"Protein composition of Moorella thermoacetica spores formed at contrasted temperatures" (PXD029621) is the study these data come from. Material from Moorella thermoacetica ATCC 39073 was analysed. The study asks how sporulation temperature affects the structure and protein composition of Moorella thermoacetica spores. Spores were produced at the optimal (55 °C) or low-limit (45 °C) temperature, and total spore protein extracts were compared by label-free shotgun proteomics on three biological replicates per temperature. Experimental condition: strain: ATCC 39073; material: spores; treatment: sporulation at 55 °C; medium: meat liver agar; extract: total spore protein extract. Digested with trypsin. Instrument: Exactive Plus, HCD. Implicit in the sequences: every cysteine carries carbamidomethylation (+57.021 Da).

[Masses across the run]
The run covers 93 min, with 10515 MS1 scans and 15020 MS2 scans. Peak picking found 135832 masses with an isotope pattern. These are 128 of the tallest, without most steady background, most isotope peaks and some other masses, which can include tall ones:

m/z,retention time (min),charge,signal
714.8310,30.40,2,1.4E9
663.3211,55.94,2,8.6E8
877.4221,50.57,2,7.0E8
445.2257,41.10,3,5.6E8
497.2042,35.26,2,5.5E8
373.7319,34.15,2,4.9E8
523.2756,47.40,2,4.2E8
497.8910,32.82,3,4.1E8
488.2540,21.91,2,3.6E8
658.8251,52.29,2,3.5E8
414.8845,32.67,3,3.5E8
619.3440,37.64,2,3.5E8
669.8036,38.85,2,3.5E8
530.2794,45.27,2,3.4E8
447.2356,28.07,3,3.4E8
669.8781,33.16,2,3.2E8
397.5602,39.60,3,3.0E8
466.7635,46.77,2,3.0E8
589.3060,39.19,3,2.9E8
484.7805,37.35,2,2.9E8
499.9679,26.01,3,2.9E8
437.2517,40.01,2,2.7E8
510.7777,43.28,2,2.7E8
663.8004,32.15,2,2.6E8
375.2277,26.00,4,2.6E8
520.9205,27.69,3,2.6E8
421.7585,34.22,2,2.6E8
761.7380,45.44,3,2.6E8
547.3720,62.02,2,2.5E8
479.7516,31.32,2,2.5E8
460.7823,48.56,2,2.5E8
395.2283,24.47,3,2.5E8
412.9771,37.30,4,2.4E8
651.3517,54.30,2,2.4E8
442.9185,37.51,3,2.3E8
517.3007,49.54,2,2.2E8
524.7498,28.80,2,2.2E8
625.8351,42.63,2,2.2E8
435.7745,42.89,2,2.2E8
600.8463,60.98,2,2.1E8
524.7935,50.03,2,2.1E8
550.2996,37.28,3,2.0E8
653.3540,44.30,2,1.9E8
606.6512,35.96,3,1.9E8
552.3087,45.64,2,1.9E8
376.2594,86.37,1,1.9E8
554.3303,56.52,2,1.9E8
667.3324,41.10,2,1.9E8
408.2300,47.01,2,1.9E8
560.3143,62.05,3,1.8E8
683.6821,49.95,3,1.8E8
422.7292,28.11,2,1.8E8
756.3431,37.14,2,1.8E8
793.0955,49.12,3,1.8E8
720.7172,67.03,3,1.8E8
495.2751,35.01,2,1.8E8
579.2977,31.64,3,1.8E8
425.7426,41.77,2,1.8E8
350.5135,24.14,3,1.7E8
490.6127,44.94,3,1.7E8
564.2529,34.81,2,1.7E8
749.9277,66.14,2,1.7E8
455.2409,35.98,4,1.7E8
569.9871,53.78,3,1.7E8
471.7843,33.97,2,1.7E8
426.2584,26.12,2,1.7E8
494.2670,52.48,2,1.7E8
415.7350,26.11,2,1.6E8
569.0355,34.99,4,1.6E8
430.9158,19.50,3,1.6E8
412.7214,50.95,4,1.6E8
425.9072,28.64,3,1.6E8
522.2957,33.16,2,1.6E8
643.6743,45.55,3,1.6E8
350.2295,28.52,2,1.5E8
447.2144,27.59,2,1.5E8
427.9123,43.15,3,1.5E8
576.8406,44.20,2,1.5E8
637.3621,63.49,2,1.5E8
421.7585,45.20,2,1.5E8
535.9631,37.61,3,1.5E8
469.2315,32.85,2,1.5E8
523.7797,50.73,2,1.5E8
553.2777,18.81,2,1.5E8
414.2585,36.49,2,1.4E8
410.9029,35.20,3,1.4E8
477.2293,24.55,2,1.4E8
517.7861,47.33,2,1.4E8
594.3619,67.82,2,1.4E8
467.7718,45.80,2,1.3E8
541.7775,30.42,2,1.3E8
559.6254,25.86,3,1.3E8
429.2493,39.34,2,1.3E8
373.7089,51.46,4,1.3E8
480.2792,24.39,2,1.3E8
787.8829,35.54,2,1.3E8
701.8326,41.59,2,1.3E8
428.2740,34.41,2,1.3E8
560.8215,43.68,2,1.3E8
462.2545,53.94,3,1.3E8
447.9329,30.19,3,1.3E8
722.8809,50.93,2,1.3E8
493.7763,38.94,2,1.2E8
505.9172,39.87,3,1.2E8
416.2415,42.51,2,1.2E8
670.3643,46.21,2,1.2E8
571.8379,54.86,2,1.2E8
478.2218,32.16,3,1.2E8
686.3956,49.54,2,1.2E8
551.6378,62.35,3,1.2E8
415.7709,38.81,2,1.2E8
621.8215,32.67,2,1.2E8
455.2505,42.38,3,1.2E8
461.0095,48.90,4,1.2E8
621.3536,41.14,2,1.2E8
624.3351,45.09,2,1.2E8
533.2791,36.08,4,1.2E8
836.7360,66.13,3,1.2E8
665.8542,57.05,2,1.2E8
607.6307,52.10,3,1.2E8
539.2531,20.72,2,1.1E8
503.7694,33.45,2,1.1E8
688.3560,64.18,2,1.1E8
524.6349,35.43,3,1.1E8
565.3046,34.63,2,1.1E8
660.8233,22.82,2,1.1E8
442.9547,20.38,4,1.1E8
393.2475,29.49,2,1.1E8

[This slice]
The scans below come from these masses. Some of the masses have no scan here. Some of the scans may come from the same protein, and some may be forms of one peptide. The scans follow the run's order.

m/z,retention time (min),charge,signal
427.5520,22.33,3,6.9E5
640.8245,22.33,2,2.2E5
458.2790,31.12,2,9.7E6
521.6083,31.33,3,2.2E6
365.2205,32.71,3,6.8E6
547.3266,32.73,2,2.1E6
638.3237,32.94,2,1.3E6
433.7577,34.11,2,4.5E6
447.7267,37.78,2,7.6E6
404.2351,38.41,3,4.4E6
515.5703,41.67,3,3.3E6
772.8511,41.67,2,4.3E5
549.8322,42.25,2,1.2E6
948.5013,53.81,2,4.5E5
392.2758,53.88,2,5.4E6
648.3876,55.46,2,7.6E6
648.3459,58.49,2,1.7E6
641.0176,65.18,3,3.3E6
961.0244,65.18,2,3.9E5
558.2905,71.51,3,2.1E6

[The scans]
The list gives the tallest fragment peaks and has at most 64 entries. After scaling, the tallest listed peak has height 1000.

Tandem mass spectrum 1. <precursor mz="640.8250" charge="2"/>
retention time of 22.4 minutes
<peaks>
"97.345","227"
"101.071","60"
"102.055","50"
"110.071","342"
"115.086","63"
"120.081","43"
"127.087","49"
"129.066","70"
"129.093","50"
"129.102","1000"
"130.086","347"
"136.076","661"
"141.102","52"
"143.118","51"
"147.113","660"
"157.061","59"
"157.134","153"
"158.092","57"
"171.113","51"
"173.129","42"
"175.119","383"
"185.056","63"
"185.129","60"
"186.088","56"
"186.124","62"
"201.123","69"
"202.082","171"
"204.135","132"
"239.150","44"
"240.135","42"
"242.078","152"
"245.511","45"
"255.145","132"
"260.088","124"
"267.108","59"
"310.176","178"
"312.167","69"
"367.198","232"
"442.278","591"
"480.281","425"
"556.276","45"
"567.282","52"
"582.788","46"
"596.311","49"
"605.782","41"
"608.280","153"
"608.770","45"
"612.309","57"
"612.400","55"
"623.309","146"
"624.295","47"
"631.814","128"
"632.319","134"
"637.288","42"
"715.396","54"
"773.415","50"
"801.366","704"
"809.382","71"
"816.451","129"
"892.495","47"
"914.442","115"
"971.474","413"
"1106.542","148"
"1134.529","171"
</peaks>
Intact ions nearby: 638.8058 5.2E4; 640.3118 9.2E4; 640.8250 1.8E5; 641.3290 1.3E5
ID: VRQACADLGYK
Confidence: 90%
Not ruled out: -
Source protein: AIR synthase related protein-like protein (Moth_0697, Q2RKM3)
Fragment assignments: 147.113 [y1]; 310.176 [y2]; 367.198 [y3]; 480.281 [y4]; 801.366 [b7]; 914.442 [b8]; 971.474 [b9]; 1134.529 [b10]; 129.102 [y1-H2O]; 130.086 [y1-NH3]; 239.150 [b2-NH3]; 1106.542 [a10]; 631.814 [prec-H2O 2+]; 143.118 [int(LG-CO)]; 171.113 [int(LG)]; 101.071 [imm. Q]; 136.076 [imm. Y]; 632.319 [prec-H2O 2+ M+1]

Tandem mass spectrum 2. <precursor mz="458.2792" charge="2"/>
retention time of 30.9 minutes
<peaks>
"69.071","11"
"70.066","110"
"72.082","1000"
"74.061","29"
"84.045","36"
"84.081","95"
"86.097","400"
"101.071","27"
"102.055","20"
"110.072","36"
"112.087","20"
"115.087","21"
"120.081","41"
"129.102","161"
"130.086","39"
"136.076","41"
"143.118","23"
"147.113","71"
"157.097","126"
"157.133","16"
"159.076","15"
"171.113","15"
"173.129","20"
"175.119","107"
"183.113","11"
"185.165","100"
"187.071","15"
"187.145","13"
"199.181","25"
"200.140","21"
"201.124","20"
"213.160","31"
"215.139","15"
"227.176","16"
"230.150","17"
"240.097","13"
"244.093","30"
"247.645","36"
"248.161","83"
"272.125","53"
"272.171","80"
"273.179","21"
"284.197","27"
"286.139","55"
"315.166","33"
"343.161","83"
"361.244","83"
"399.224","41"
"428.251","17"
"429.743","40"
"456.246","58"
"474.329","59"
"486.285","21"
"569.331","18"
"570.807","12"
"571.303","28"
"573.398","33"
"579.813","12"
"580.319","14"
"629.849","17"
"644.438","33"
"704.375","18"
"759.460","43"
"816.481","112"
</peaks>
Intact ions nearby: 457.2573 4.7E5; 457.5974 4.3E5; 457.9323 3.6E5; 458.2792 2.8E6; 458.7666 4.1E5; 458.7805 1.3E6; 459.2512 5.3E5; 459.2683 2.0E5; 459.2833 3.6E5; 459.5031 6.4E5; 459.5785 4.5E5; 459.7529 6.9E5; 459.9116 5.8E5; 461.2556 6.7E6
ID: VGDAVIITK
Confidence: 99%
Not ruled out: -
Source protein: AIR synthase related protein-like protein (Moth_0697, Q2RKM3)
Fragment assignments: 147.113 [y1]; 248.161 [y2]; 361.244 [y3]; 474.329 [y4]; 573.398 [y5]; 644.438 [y6]; 759.460 [y7]; 816.481 [y8]; 157.097 [b2]; 272.125 [b3]; 343.161 [b4]; 130.086 [y1-NH3]; 230.150 [y2-H2O]; 129.102 [a2]; 315.166 [a4]; 143.118 [int(AV-CO)]; 159.076 [int(DA-CO)]; 171.113 [int(AV)]; 185.165 [int(VI-CO)]; 187.071 [int(DA)]; 187.145 [int(IT-CO)]; 199.181 [int(II-CO)]; 213.160 [int(VI)]; 215.139 [int(IT)]; 227.176 [int(II)]; 244.093 [int(GDA)]; 284.197 [int(AVI)]; 286.139 [int(DAV)]; 399.224 [int(DAVI)]; 72.082 [imm. V]; 74.061 [imm. T]; 84.081 [imm. K-NH3]; 86.097 [imm. L/I]

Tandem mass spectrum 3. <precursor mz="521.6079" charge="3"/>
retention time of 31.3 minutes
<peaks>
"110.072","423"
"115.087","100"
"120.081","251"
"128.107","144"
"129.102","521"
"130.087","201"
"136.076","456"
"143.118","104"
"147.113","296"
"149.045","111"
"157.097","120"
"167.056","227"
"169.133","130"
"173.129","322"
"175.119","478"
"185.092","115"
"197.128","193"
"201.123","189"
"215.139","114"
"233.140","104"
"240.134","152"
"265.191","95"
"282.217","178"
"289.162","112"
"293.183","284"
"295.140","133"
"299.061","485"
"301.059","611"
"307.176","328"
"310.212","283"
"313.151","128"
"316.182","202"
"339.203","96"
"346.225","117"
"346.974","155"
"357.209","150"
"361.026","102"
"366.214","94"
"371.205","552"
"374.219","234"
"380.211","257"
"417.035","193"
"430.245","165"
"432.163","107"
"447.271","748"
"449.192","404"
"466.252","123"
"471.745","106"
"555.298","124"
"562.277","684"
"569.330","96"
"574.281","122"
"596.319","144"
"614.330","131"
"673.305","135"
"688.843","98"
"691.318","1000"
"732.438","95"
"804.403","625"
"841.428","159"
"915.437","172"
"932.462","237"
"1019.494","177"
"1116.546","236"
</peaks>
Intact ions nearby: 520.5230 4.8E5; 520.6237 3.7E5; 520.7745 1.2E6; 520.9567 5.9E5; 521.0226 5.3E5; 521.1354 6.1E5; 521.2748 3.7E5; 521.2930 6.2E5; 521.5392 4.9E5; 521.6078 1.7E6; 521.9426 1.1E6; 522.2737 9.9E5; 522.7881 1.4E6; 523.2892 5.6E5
ID: none found

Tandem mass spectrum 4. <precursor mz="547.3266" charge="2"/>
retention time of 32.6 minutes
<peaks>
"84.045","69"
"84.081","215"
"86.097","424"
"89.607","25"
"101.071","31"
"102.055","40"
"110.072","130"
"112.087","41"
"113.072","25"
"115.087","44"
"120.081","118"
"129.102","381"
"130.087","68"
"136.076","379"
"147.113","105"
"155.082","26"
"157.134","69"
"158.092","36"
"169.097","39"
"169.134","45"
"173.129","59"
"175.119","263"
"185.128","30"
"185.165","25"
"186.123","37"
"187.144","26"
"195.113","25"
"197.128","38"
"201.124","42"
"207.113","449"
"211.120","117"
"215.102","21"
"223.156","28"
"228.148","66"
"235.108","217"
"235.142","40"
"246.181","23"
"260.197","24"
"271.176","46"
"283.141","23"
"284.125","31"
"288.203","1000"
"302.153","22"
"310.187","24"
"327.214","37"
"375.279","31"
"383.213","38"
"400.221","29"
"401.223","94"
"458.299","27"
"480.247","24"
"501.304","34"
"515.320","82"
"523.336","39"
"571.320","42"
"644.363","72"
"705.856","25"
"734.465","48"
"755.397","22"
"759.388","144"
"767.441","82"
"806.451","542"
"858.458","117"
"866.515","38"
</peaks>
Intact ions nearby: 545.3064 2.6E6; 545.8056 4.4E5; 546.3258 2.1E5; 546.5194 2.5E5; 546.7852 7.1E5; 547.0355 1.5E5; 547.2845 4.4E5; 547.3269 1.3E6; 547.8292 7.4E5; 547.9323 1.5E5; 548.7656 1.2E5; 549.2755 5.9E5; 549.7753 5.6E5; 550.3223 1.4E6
ID: ARVPVPADIR
Confidence: 99%
Not ruled out: -
Source protein: AIR synthase related protein-like protein (Moth_0697, Q2RKM3)
Fragment assignments: 175.119 [y1]; 288.203 [y2]; 571.320 [y5]; 767.441 [y7]; 866.515 [y8]; 228.148 [b2]; 327.214 [b3]; 523.336 [b5]; 806.451 [b8]; 158.092 [y1-NH3]; 271.176 [y2-NH3]; 211.120 [b2-NH3]; 310.187 [b3-NH3]; 169.097 [int(PA)]; 169.134 [int(VP-CO)]; 197.128 [int(VP)]; 284.125 [int(PAD)]; 480.247 [int(PVPAD)]; 86.097 [imm. L/I]; 112.087 [imm. R-NH3]

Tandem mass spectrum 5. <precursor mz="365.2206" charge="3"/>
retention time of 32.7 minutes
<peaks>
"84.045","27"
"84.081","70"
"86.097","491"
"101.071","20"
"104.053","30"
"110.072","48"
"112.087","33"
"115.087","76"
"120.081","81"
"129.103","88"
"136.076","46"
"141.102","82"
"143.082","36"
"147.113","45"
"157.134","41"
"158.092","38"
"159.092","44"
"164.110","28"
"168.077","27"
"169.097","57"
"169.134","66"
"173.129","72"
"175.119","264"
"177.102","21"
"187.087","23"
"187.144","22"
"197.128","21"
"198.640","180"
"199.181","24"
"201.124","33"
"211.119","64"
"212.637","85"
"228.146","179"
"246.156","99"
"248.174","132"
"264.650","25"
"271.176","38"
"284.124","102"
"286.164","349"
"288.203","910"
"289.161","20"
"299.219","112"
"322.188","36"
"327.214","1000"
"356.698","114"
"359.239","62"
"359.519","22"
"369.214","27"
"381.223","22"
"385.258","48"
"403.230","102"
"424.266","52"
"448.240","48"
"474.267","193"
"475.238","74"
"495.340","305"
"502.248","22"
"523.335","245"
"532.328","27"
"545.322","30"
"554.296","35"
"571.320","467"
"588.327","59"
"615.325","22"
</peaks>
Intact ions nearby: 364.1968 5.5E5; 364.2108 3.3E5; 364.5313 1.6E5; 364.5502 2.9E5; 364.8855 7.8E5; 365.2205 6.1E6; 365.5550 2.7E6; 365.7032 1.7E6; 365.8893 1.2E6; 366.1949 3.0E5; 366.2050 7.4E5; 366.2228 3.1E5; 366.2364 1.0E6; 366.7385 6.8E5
Same neutral mass as scan 4, in a different charge state and at about the same time. The peaks in common include that scan's b2, b3, b5, y1, y2 and y5.
ID: ARVPVPADIR
Confidence: 99%
Not ruled out: -
Source protein: AIR synthase related protein-like protein (Moth_0697, Q2RKM3)
Fragment assignments: 175.119 [y1]; 288.203 [y2]; 403.230 [y3]; 474.267 [y4]; 571.320 [y5]; 286.164 [y5 2+]; 228.146 [b2]; 327.214 [b3]; 164.110 [b3 2+]; 424.266 [b4]; 212.637 [b4 2+]; 523.335 [b5]; 158.092 [y1-NH3]; 271.176 [y2-NH3]; 554.296 [y5-NH3]; 211.119 [b2-NH3]; 299.219 [a3]; 495.340 [a5]; 141.102 [int(PA-CO)]; 169.097 [int(PA)]; 169.134 [int(VP-CO)]; 197.128 [int(VP)]; 284.124 [int(PAD)]; 86.097 [imm. L/I]; 112.087 [imm. R-NH3]

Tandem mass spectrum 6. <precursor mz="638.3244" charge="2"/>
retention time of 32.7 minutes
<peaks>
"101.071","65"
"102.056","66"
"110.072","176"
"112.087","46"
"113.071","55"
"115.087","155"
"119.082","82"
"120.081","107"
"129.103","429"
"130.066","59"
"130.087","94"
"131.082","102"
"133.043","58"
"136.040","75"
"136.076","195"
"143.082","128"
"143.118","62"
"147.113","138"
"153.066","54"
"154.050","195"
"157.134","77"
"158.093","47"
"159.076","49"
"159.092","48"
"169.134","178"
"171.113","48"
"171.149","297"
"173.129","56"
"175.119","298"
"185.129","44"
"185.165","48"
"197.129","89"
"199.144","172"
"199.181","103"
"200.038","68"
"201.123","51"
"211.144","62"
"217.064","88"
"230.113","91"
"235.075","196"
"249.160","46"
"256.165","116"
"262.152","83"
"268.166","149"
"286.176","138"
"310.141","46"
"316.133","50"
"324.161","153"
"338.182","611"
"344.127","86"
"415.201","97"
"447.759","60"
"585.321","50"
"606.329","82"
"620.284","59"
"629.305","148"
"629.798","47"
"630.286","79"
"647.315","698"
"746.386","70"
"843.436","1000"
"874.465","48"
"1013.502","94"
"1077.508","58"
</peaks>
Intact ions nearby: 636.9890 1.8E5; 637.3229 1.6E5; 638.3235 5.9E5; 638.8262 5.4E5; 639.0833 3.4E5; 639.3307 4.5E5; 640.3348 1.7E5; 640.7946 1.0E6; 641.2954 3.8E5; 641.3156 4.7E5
ID: VVSM[Oxidation]PVPPDYR
Confidence: 99%
Not ruled out: -
Source protein: AIR synthase related protein-like protein (Moth_0697, Q2RKM3)
Fragment assignments: 175.119 [y1]; 338.182 [y2]; 647.315 [y5]; 324.161 [y5 2+]; 746.386 [y6]; 843.436 [y7]; 1077.508 [y9]; 199.144 [b2]; 286.176 [b3]; 158.093 [y1-NH3]; 629.305 [y5-H2O]; 630.286 [y5-NH3]; 1013.502 [y9-CH4SO]; 268.166 [b3-H2O]; 415.201 [b4-H2O]; 874.465 [b9-CH4SO]; 171.149 [a2]; 606.329 [prec-CH4SO 2+]; 169.134 [int(PV-CO)]; 197.129 [int(PV)]; 217.064 [int(SM[Oxidation]-H2O)]; 235.075 [int(SM[Oxidation])]; 310.141 [int(PPD)]; 112.087 [imm. R-NH3]; 136.076 [imm. Y]

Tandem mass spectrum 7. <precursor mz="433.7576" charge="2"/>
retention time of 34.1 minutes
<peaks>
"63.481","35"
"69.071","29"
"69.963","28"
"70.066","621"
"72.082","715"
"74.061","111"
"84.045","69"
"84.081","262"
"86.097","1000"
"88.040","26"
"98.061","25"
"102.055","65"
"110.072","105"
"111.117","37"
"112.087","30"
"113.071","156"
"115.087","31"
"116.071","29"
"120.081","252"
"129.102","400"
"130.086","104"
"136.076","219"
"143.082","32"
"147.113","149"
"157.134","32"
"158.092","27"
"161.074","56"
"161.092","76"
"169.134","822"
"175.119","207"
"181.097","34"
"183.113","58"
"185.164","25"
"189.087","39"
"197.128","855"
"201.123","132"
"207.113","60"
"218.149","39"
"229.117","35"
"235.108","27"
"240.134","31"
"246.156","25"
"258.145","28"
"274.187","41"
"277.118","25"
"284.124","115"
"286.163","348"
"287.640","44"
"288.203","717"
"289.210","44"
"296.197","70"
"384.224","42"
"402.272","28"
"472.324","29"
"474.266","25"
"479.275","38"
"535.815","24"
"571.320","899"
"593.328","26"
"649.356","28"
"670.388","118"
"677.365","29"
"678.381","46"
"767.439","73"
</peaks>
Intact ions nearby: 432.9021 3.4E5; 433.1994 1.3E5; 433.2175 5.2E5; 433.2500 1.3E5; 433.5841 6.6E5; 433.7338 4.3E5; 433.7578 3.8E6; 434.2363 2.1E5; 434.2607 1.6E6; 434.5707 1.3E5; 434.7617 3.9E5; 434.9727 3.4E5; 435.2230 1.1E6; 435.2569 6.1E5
Compared with scan 4, the neutral mass is about 227.14 Da lighter. Recurring here: that scan's y1, y2, y5 and y7. Moved by the same mass: that scan's b5 to 296.197 (b3 here).
ID: VPVPADIR
Confidence: 99%
Not ruled out: -
Source protein: AIR synthase related protein-like protein (Moth_0697, Q2RKM3)
Fragment assignments: 175.119 [y1]; 288.203 [y2]; 474.266 [y4]; 571.320 [y5]; 286.163 [y5 2+]; 670.388 [y6]; 767.439 [y7]; 384.224 [y7 2+]; 197.128 [b2]; 296.197 [b3]; 158.092 [y1-NH3]; 169.134 [a2]; 201.123 [int(DI-CO)]; 229.117 [int(DI)]; 284.124 [int(PAD)]; 593.328 [int(PVPADI)]; 70.066 [imm. P]; 72.082 [imm. V]; 86.097 [imm. L/I]; 88.040 [imm. D]; 112.087 [imm. R-NH3]

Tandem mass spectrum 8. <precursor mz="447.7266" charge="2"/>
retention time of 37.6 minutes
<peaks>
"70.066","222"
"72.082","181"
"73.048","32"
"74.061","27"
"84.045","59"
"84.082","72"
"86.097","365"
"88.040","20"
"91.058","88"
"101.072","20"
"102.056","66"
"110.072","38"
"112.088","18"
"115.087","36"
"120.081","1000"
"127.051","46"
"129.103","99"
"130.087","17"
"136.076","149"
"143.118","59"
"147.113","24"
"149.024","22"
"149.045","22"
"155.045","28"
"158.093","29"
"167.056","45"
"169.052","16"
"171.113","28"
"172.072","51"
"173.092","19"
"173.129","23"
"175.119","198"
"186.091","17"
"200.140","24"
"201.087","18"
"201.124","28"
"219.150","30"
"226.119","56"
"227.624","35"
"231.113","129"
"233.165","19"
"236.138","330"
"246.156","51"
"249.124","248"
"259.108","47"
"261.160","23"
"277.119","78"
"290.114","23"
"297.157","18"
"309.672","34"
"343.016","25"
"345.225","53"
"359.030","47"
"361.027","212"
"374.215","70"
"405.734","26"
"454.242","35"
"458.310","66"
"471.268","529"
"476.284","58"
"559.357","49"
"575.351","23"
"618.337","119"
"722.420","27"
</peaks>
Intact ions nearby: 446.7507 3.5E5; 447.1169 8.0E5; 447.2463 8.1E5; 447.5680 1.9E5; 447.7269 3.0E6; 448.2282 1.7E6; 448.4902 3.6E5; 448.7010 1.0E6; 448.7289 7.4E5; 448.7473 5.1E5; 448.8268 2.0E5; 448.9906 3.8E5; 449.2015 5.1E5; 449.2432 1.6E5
ID: EFFPQAR
Confidence: 99%
Not ruled out: -
Source protein: AIR synthase related protein-like protein (Moth_0697, Q2RKM3)
Fragment assignments: 175.119 [y1]; 246.156 [y2]; 374.215 [y3]; 471.268 [y4]; 236.138 [y4 2+]; 618.337 [y5]; 309.672 [y5 2+]; 277.119 [b2]; 158.093 [y1-NH3]; 454.242 [y4-NH3]; 227.624 [y4-NH3 2+]; 259.108 [b2-H2O]; 102.056 [a1]; 249.124 [a2]; 226.119 [int(PQ)]; 297.157 [int(PQA)]; 70.066 [imm. P]; 84.045 [imm. E-H2O]; 101.072 [imm. Q]; 112.088 [imm. R-NH3]; 120.081 [imm. F]

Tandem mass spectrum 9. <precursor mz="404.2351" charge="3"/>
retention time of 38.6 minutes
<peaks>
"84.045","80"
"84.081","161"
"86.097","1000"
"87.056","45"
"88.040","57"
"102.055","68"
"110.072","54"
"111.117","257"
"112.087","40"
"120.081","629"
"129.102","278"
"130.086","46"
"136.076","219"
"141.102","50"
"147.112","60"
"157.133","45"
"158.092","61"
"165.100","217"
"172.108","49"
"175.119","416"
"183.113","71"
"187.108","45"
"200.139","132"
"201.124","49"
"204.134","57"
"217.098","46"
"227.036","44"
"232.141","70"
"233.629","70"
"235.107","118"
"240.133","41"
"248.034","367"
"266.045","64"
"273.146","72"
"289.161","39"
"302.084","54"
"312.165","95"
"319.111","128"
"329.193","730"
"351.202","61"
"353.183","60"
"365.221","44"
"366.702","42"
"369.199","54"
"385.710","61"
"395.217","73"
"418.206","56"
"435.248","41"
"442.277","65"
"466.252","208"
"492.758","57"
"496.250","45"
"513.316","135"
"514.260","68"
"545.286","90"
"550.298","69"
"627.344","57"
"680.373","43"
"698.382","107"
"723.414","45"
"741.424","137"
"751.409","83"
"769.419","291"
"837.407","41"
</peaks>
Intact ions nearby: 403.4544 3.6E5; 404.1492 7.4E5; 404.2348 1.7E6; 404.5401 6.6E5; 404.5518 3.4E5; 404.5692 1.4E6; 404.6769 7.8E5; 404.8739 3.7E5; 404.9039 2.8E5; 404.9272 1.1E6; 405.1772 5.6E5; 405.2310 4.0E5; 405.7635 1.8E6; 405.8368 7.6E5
ID: ELRDIAAIPGR
Confidence: 99%
Not ruled out: -
Source protein: AIR synthase related protein-like protein (Moth_0697, Q2RKM3)
Fragment assignments: 175.119 [y1]; 232.141 [y2]; 329.193 [y3]; 165.100 [y3 2+]; 442.277 [y4]; 513.316 [y5]; 514.260 [b4]; 627.344 [b5]; 698.382 [b6]; 769.419 [b7]; 158.092 [y1-NH3]; 312.165 [y3-NH3]; 496.250 [b4-H2O]; 680.373 [b6-H2O]; 751.409 [b7-H2O]; 102.055 [a1]; 741.424 [a7]; 84.045 [imm. E-H2O]; 86.097 [imm. L/I]; 88.040 [imm. D]; 112.087 [imm. R-NH3]

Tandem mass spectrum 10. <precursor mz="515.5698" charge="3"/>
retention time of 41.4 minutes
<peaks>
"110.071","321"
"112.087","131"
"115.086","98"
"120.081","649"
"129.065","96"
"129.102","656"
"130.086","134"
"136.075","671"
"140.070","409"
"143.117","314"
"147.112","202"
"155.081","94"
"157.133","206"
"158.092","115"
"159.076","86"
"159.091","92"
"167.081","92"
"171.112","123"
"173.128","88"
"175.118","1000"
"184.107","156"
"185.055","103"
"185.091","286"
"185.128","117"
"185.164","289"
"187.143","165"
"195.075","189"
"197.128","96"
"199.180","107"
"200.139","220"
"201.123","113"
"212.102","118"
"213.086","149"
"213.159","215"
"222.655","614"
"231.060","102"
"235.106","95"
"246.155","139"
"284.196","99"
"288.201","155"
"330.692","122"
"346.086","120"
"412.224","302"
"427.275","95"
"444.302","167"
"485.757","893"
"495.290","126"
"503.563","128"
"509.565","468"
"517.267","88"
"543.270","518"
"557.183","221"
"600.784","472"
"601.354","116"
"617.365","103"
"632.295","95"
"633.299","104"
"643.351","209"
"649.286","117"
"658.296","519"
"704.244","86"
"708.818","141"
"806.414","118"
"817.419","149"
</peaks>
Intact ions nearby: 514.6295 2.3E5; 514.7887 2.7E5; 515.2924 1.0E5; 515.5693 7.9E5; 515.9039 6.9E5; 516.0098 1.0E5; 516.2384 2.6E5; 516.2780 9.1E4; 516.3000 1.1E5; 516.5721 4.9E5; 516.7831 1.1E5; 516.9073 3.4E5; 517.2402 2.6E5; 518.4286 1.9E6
ID: QTDDDFYTDLRR
Confidence: 99%
Not ruled out: -
Source protein: AIR synthase related protein-like protein (Moth_0697, Q2RKM3)
Fragment assignments: 175.118 [y1]; 444.302 [y3]; 222.655 [y3 2+]; 330.692 [y5 2+]; 412.224 [y6 2+]; 485.757 [y7 2+]; 543.270 [y8 2+]; 600.784 [y9 2+]; 658.296 [y10 2+]; 708.818 [y11 2+]; 158.092 [y1-NH3]; 427.275 [y3-NH3]; 643.351 [y5-NH3]; 806.414 [y6-NH3]; 649.286 [y10-H2O 2+]; 212.102 [b2-H2O]; 213.086 [b2-NH3]; 557.183 [b5-H2O]; 704.244 [b6-H2O]; 509.565 [prec-H2O 3+]; 231.060 [int(DD)]; 346.086 [int(DDD)]; 112.087 [imm. R-NH3]; 120.081 [imm. F]; 136.075 [imm. Y]

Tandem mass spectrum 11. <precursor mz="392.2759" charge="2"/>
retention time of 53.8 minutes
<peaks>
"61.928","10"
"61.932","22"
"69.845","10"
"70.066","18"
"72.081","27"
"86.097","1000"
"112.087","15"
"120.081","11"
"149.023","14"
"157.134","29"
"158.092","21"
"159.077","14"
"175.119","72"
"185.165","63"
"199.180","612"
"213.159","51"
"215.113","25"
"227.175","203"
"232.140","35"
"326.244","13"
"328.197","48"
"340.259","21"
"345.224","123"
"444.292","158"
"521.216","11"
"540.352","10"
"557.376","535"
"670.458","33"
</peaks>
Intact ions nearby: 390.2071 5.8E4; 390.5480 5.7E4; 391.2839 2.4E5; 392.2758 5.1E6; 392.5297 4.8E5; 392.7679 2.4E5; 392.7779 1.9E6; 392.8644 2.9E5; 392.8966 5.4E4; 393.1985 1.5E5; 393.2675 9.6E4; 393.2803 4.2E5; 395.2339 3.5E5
ID: LILVLGR
Confidence: 99%
Not ruled out: -
Source protein: AIR synthase related protein-like protein (Moth_0697, Q2RKM3)
Fragment assignments: 175.119 [y1]; 232.140 [y2]; 345.224 [y3]; 444.292 [y4]; 557.376 [y5]; 670.458 [y6]; 227.175 [b2]; 340.259 [b3]; 158.092 [y1-NH3]; 215.113 [y2-NH3]; 328.197 [y3-NH3]; 540.352 [y5-NH3]; 199.180 [a2]; 185.165 [int(LV-CO)]; 213.159 [int(LV)]; 326.244 [int(ILV)]; 72.081 [imm. V]; 86.097 [imm. L/I]; 112.087 [imm. R-NH3]

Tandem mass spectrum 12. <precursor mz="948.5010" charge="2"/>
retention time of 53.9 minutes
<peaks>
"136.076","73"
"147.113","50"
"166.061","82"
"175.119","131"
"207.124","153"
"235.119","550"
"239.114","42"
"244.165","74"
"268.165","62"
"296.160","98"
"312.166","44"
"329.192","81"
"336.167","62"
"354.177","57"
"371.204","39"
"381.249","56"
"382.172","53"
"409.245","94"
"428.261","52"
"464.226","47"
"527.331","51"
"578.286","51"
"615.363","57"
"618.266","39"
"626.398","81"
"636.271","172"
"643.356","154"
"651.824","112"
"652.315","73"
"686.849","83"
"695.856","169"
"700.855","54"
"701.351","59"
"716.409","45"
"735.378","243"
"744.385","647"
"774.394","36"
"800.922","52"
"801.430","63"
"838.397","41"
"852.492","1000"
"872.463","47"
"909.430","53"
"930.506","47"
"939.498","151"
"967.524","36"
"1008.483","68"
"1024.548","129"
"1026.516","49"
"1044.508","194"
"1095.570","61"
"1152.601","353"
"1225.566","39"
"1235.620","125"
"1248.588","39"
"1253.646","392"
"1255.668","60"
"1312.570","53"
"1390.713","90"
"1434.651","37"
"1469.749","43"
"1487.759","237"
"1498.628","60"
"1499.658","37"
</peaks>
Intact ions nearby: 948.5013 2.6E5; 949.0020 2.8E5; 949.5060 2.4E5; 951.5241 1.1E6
ID: [Gln->pyro-Glu]-QAILPHTGAGDPEVVVGPR
Confidence: 99%
Not ruled out: -
Source protein: AIR synthase related protein-like protein (Moth_0697, Q2RKM3)
Fragment assignments: 175.119 [y1]; 329.192 [y3]; 428.261 [y4]; 527.331 [y5]; 626.398 [y6]; 852.492 [y8]; 967.524 [y9]; 1024.548 [y10]; 1095.570 [y11]; 1152.601 [y12]; 1253.646 [y13]; 1390.713 [y14]; 695.856 [y14 2+]; 1487.759 [y15]; 744.385 [y15 2+]; 800.922 [y16 2+]; 296.160 [b3]; 409.245 [b4]; 643.356 [b6]; 801.430 [b8]; 872.463 [b9]; 1044.508 [b11]; 312.166 [y3-NH3]; 686.849 [y14-H2O 2+]; 1469.749 [y15-H2O]; 735.378 [y15-H2O 2+]; 268.165 [a3]; 381.249 [a4]; 615.363 [a6]; 939.498 [prec-H2O 2+]; 207.124 [int(PH-CO)]; 235.119 [int(PH)]; 239.114 [int(HT)]; 336.167 [int(PHT)]; 464.226 [int(PHTGA)]

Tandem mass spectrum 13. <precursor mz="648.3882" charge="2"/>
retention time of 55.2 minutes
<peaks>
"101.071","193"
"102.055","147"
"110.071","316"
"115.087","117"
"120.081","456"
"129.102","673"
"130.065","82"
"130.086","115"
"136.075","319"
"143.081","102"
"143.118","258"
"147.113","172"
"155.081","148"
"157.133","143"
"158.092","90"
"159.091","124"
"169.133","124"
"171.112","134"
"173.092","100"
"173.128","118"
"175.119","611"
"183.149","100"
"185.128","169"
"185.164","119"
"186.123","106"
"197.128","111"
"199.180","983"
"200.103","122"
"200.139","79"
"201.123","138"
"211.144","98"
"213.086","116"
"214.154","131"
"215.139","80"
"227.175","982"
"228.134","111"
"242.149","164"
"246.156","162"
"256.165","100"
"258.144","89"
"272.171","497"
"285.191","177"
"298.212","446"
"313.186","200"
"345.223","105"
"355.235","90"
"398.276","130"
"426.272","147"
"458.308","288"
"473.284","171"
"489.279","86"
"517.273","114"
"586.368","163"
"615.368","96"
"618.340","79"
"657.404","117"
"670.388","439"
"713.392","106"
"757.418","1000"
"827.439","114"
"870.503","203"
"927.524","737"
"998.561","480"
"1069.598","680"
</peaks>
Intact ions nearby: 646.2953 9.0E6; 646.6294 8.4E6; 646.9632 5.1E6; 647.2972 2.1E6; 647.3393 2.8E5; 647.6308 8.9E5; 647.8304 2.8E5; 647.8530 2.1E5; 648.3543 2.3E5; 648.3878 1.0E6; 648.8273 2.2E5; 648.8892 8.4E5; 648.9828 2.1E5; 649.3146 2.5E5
ID: LLAAGISPDLVAR
Confidence: 99%
Not ruled out: -
Source protein: AIR synthase related protein-like protein (Moth_0697, Q2RKM3)
Fragment assignments: 175.119 [y1]; 246.156 [y2]; 345.223 [y3]; 458.308 [y4]; 670.388 [y6]; 757.418 [y7]; 870.503 [y8]; 927.524 [y9]; 998.561 [y10]; 1069.598 [y11]; 227.175 [b2]; 298.212 [b3]; 426.272 [b5]; 158.092 [y1-NH3]; 199.180 [a2]; 398.276 [a5]; 115.087 [int(AA-CO)]; 143.081 [int(AA)]; 143.118 [int(GI-CO)]; 157.133 [int(LA-CO)]; 171.112 [int(GI)]; 173.128 [int(IS-CO)]; 185.128 [int(LA)]; 200.103 [int(AAG)]; 201.123 [int(IS)]; 213.086 [int(PD)]; 242.149 [int(AGI)]; 256.165 [int(LAA)]; 258.144 [int(GIS)]; 313.186 [int(LAAG)]

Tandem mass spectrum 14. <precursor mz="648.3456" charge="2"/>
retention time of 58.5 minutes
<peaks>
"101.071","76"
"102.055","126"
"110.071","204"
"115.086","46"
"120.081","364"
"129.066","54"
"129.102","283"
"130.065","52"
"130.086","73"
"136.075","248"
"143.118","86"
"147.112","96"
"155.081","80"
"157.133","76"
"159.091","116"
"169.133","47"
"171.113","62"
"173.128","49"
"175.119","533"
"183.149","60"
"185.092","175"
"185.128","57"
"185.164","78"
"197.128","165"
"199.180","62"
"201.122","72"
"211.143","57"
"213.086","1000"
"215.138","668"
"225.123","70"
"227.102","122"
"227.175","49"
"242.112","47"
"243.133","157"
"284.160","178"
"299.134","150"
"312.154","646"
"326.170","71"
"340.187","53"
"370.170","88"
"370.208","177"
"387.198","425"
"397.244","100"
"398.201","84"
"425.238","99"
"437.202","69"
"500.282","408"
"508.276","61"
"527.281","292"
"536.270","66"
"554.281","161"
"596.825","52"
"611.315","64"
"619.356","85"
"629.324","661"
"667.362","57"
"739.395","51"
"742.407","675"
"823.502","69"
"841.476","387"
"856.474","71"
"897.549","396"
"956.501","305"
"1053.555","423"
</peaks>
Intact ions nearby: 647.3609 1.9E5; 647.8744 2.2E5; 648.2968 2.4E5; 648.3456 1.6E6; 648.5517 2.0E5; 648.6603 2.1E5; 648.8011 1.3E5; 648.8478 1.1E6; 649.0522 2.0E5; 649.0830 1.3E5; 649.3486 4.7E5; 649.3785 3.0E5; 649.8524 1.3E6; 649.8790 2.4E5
ID: ELPDVIEIPDR
Confidence: 99%
Not ruled out: -
Source protein: AIR synthase related protein-like protein (Moth_0697, Q2RKM3)
Fragment assignments: 175.119 [y1]; 387.198 [y3]; 500.282 [y4]; 629.324 [y5]; 742.407 [y6]; 841.476 [y7]; 956.501 [y8]; 1053.555 [y9]; 527.281 [y9 2+]; 243.133 [b2]; 340.187 [b3]; 554.281 [b5]; 667.362 [b6]; 370.170 [y3-NH3]; 611.315 [y5-H2O]; 225.123 [b2-H2O]; 437.202 [b4-H2O]; 536.270 [b5-H2O]; 102.055 [a1]; 215.138 [a2]; 183.149 [int(LP-CO)]; 185.092 [int(PD-CO)]; 211.143 [int(LP)]; 213.086 [int(PD)]; 312.154 [int(PDV)]; 326.170 [int(LPD)]; 425.238 [int(LPDV)]

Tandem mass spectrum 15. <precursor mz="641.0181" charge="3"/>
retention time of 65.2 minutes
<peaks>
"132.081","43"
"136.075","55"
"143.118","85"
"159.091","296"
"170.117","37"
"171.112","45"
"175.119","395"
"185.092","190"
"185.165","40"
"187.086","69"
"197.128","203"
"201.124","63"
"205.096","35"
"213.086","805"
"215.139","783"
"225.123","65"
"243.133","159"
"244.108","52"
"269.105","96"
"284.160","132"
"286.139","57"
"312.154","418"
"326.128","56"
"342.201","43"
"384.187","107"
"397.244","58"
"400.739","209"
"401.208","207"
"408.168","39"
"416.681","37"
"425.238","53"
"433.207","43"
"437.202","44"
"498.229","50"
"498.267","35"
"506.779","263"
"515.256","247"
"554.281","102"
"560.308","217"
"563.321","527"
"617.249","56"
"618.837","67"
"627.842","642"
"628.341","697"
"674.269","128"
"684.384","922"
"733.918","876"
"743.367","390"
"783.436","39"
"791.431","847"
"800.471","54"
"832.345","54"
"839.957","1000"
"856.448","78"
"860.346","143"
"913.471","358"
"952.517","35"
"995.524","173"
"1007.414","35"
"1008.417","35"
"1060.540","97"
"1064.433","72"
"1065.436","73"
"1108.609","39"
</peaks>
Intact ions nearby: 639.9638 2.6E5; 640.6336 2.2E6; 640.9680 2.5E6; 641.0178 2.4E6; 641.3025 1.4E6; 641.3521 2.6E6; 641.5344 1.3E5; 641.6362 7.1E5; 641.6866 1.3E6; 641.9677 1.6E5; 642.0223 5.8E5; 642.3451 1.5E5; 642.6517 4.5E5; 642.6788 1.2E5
Compared with scan 14, the neutral mass is about 625.36 Da heavier. The peaks in common include that scan's b2, b5 and y1. Shifted by that mass, divided by the ion's charge: that scan's y9 2+ to 839.957 (y14 2+ here).
ID: ELPDVIEIPDRINLER
Confidence: 99%
Not ruled out: -
Source protein: AIR synthase related protein-like protein (Moth_0697, Q2RKM3)
Fragment assignments: 175.119 [y1]; 800.471 [y6]; 400.739 [y6 2+]; 506.779 [y8 2+]; 563.321 [y9 2+]; 627.842 [y10 2+]; 684.384 [y11 2+]; 733.918 [y12 2+]; 791.431 [y13 2+]; 839.957 [y14 2+]; 560.308 [y14 3+]; 243.133 [b2]; 554.281 [b5]; 995.524 [y8-NH3]; 498.267 [y8-NH3 2+]; 1108.609 [y9-NH3]; 618.837 [y10-H2O 2+]; 225.123 [b2-H2O]; 437.202 [b4-H2O]; 215.139 [a2]; 185.092 [int(PD-CO)]; 213.086 [int(PD)]; 312.154 [int(PDV)]; 342.201 [int(VIE)]; 425.238 [int(LPDV)]
Probable co-eluting peptide: MHGYQGWFGLDINPER (3+), giving 269.105 [b2]; 326.128 [b3]; 515.256 [y4]; 617.249 [b5]; 628.341 [y5]; 674.269 [b6]; 743.367 [y6]; 856.448 [y7]; 860.346 [b7]; 913.471 [y8]; 1007.414 [b8]; 1060.540 [y9]; 1064.433 [b9]

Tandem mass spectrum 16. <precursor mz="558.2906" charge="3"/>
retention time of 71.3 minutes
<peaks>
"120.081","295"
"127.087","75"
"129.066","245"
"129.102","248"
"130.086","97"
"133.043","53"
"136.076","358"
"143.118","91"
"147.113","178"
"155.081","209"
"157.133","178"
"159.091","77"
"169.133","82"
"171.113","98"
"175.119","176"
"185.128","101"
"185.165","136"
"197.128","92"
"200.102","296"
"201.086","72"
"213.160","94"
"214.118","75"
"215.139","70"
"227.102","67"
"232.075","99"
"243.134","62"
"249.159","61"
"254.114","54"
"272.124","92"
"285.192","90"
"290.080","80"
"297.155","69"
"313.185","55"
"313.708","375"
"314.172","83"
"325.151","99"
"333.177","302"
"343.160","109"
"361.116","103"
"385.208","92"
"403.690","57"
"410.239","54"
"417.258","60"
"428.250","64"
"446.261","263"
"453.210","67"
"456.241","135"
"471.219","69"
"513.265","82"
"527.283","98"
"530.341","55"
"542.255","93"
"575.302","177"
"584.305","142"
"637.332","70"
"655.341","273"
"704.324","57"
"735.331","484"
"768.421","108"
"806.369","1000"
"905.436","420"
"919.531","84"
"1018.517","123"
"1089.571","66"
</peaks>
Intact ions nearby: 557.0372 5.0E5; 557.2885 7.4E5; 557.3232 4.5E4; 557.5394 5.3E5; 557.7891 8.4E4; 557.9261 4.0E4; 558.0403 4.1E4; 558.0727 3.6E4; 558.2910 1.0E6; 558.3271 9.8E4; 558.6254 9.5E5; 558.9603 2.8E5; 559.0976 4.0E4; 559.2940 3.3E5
ID: GAAIEAAALVACELGEK
Confidence: 99%
Not ruled out: -
Source protein: AIR synthase related protein-like protein (Moth_0697, Q2RKM3)
Fragment assignments: 147.113 [y1]; 333.177 [y3]; 446.261 [y4]; 575.302 [y5]; 735.331 [y6]; 806.369 [y7]; 403.690 [y7 2+]; 905.436 [y8]; 1018.517 [y9]; 1089.571 [y10]; 129.066 [b2]; 200.102 [b3]; 313.185 [b4]; 513.265 [b6]; 584.305 [b7]; 655.341 [b8]; 768.421 [b9]; 129.102 [y1-H2O]; 130.086 [y1-NH3]; 428.250 [y4-H2O]; 637.332 [b8-H2O]; 285.192 [a4]; 143.118 [int(VA-CO)]; 157.133 [int(AI-CO)]; 171.113 [int(VA)]; 185.128 [int(AI)]; 185.165 [int(LV-CO)]; 201.086 [int(EA)]; 213.160 [int(LV)]; 214.118 [int(AAA)]; 215.139 [int(IE-CO)]; 232.075 [int(AC)]; 243.134 [int(IE)]; 254.114 [int(EAA-H2O)]; 272.124 [int(EAA)]; 290.080 [int(CE)]; 314.172 [int(AIE)]; 343.160 [int(EAAA)]; 361.116 [int(ACE)]; 385.208 [int(AAIE)]; 133.043 [imm. C(cam)]

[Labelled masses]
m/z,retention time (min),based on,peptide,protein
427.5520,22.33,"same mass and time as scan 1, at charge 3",VRQACADLGYK,AIR synthase related protein-like protein (Q2RKM3)
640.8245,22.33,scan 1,VRQACADLGYK,AIR synthase related protein-like protein (Q2RKM3)
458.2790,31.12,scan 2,VGDAVIITK,AIR synthase related protein-like protein (Q2RKM3)
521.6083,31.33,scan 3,unlabelled,-
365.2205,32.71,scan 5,ARVPVPADIR,AIR synthase related protein-like protein (Q2RKM3)
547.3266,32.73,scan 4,ARVPVPADIR,AIR synthase related protein-like protein (Q2RKM3)
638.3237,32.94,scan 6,VVSM[Oxidation]PVPPDYR,AIR synthase related protein-like protein (Q2RKM3)
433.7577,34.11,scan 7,VPVPADIR,AIR synthase related protein-like protein (Q2RKM3)
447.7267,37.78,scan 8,EFFPQAR,AIR synthase related protein-like protein (Q2RKM3)
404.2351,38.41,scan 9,ELRDIAAIPGR,AIR synthase related protein-like protein (Q2RKM3)
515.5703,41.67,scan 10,QTDDDFYTDLRR,AIR synthase related protein-like protein (Q2RKM3)
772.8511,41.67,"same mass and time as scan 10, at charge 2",QTDDDFYTDLRR,AIR synthase related protein-like protein (Q2RKM3)
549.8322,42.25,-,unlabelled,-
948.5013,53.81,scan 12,[Gln->pyro-Glu]-QAILPHTGAGDPEVVVGPR,AIR synthase related protein-like protein (Q2RKM3)
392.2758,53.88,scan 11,LILVLGR,AIR synthase related protein-like protein (Q2RKM3)
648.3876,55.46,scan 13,LLAAGISPDLVAR,AIR synthase related protein-like protein (Q2RKM3)
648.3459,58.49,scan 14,ELPDVIEIPDR,AIR synthase related protein-like protein (Q2RKM3)
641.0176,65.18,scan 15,ELPDVIEIPDRINLER,AIR synthase related protein-like protein (Q2RKM3)
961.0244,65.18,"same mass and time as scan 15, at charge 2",ELPDVIEIPDRINLER,AIR synthase related protein-like protein (Q2RKM3)
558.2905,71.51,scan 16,GAAIEAAALVACELGEK,AIR synthase related protein-like protein (Q2RKM3)

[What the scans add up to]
- Scans 1, 2, 4, 5, 6, 7, 8, 9, 10, 11, 12, 13, 14, 15 and 16: 14 peptides of AIR synthase related protein-like protein (Moth_0697, Q2RKM3). These scans cover residues 12-30, 154-192, 246-255, 388-398, 429-435, 446-479 and 486-508 of its 528 residues.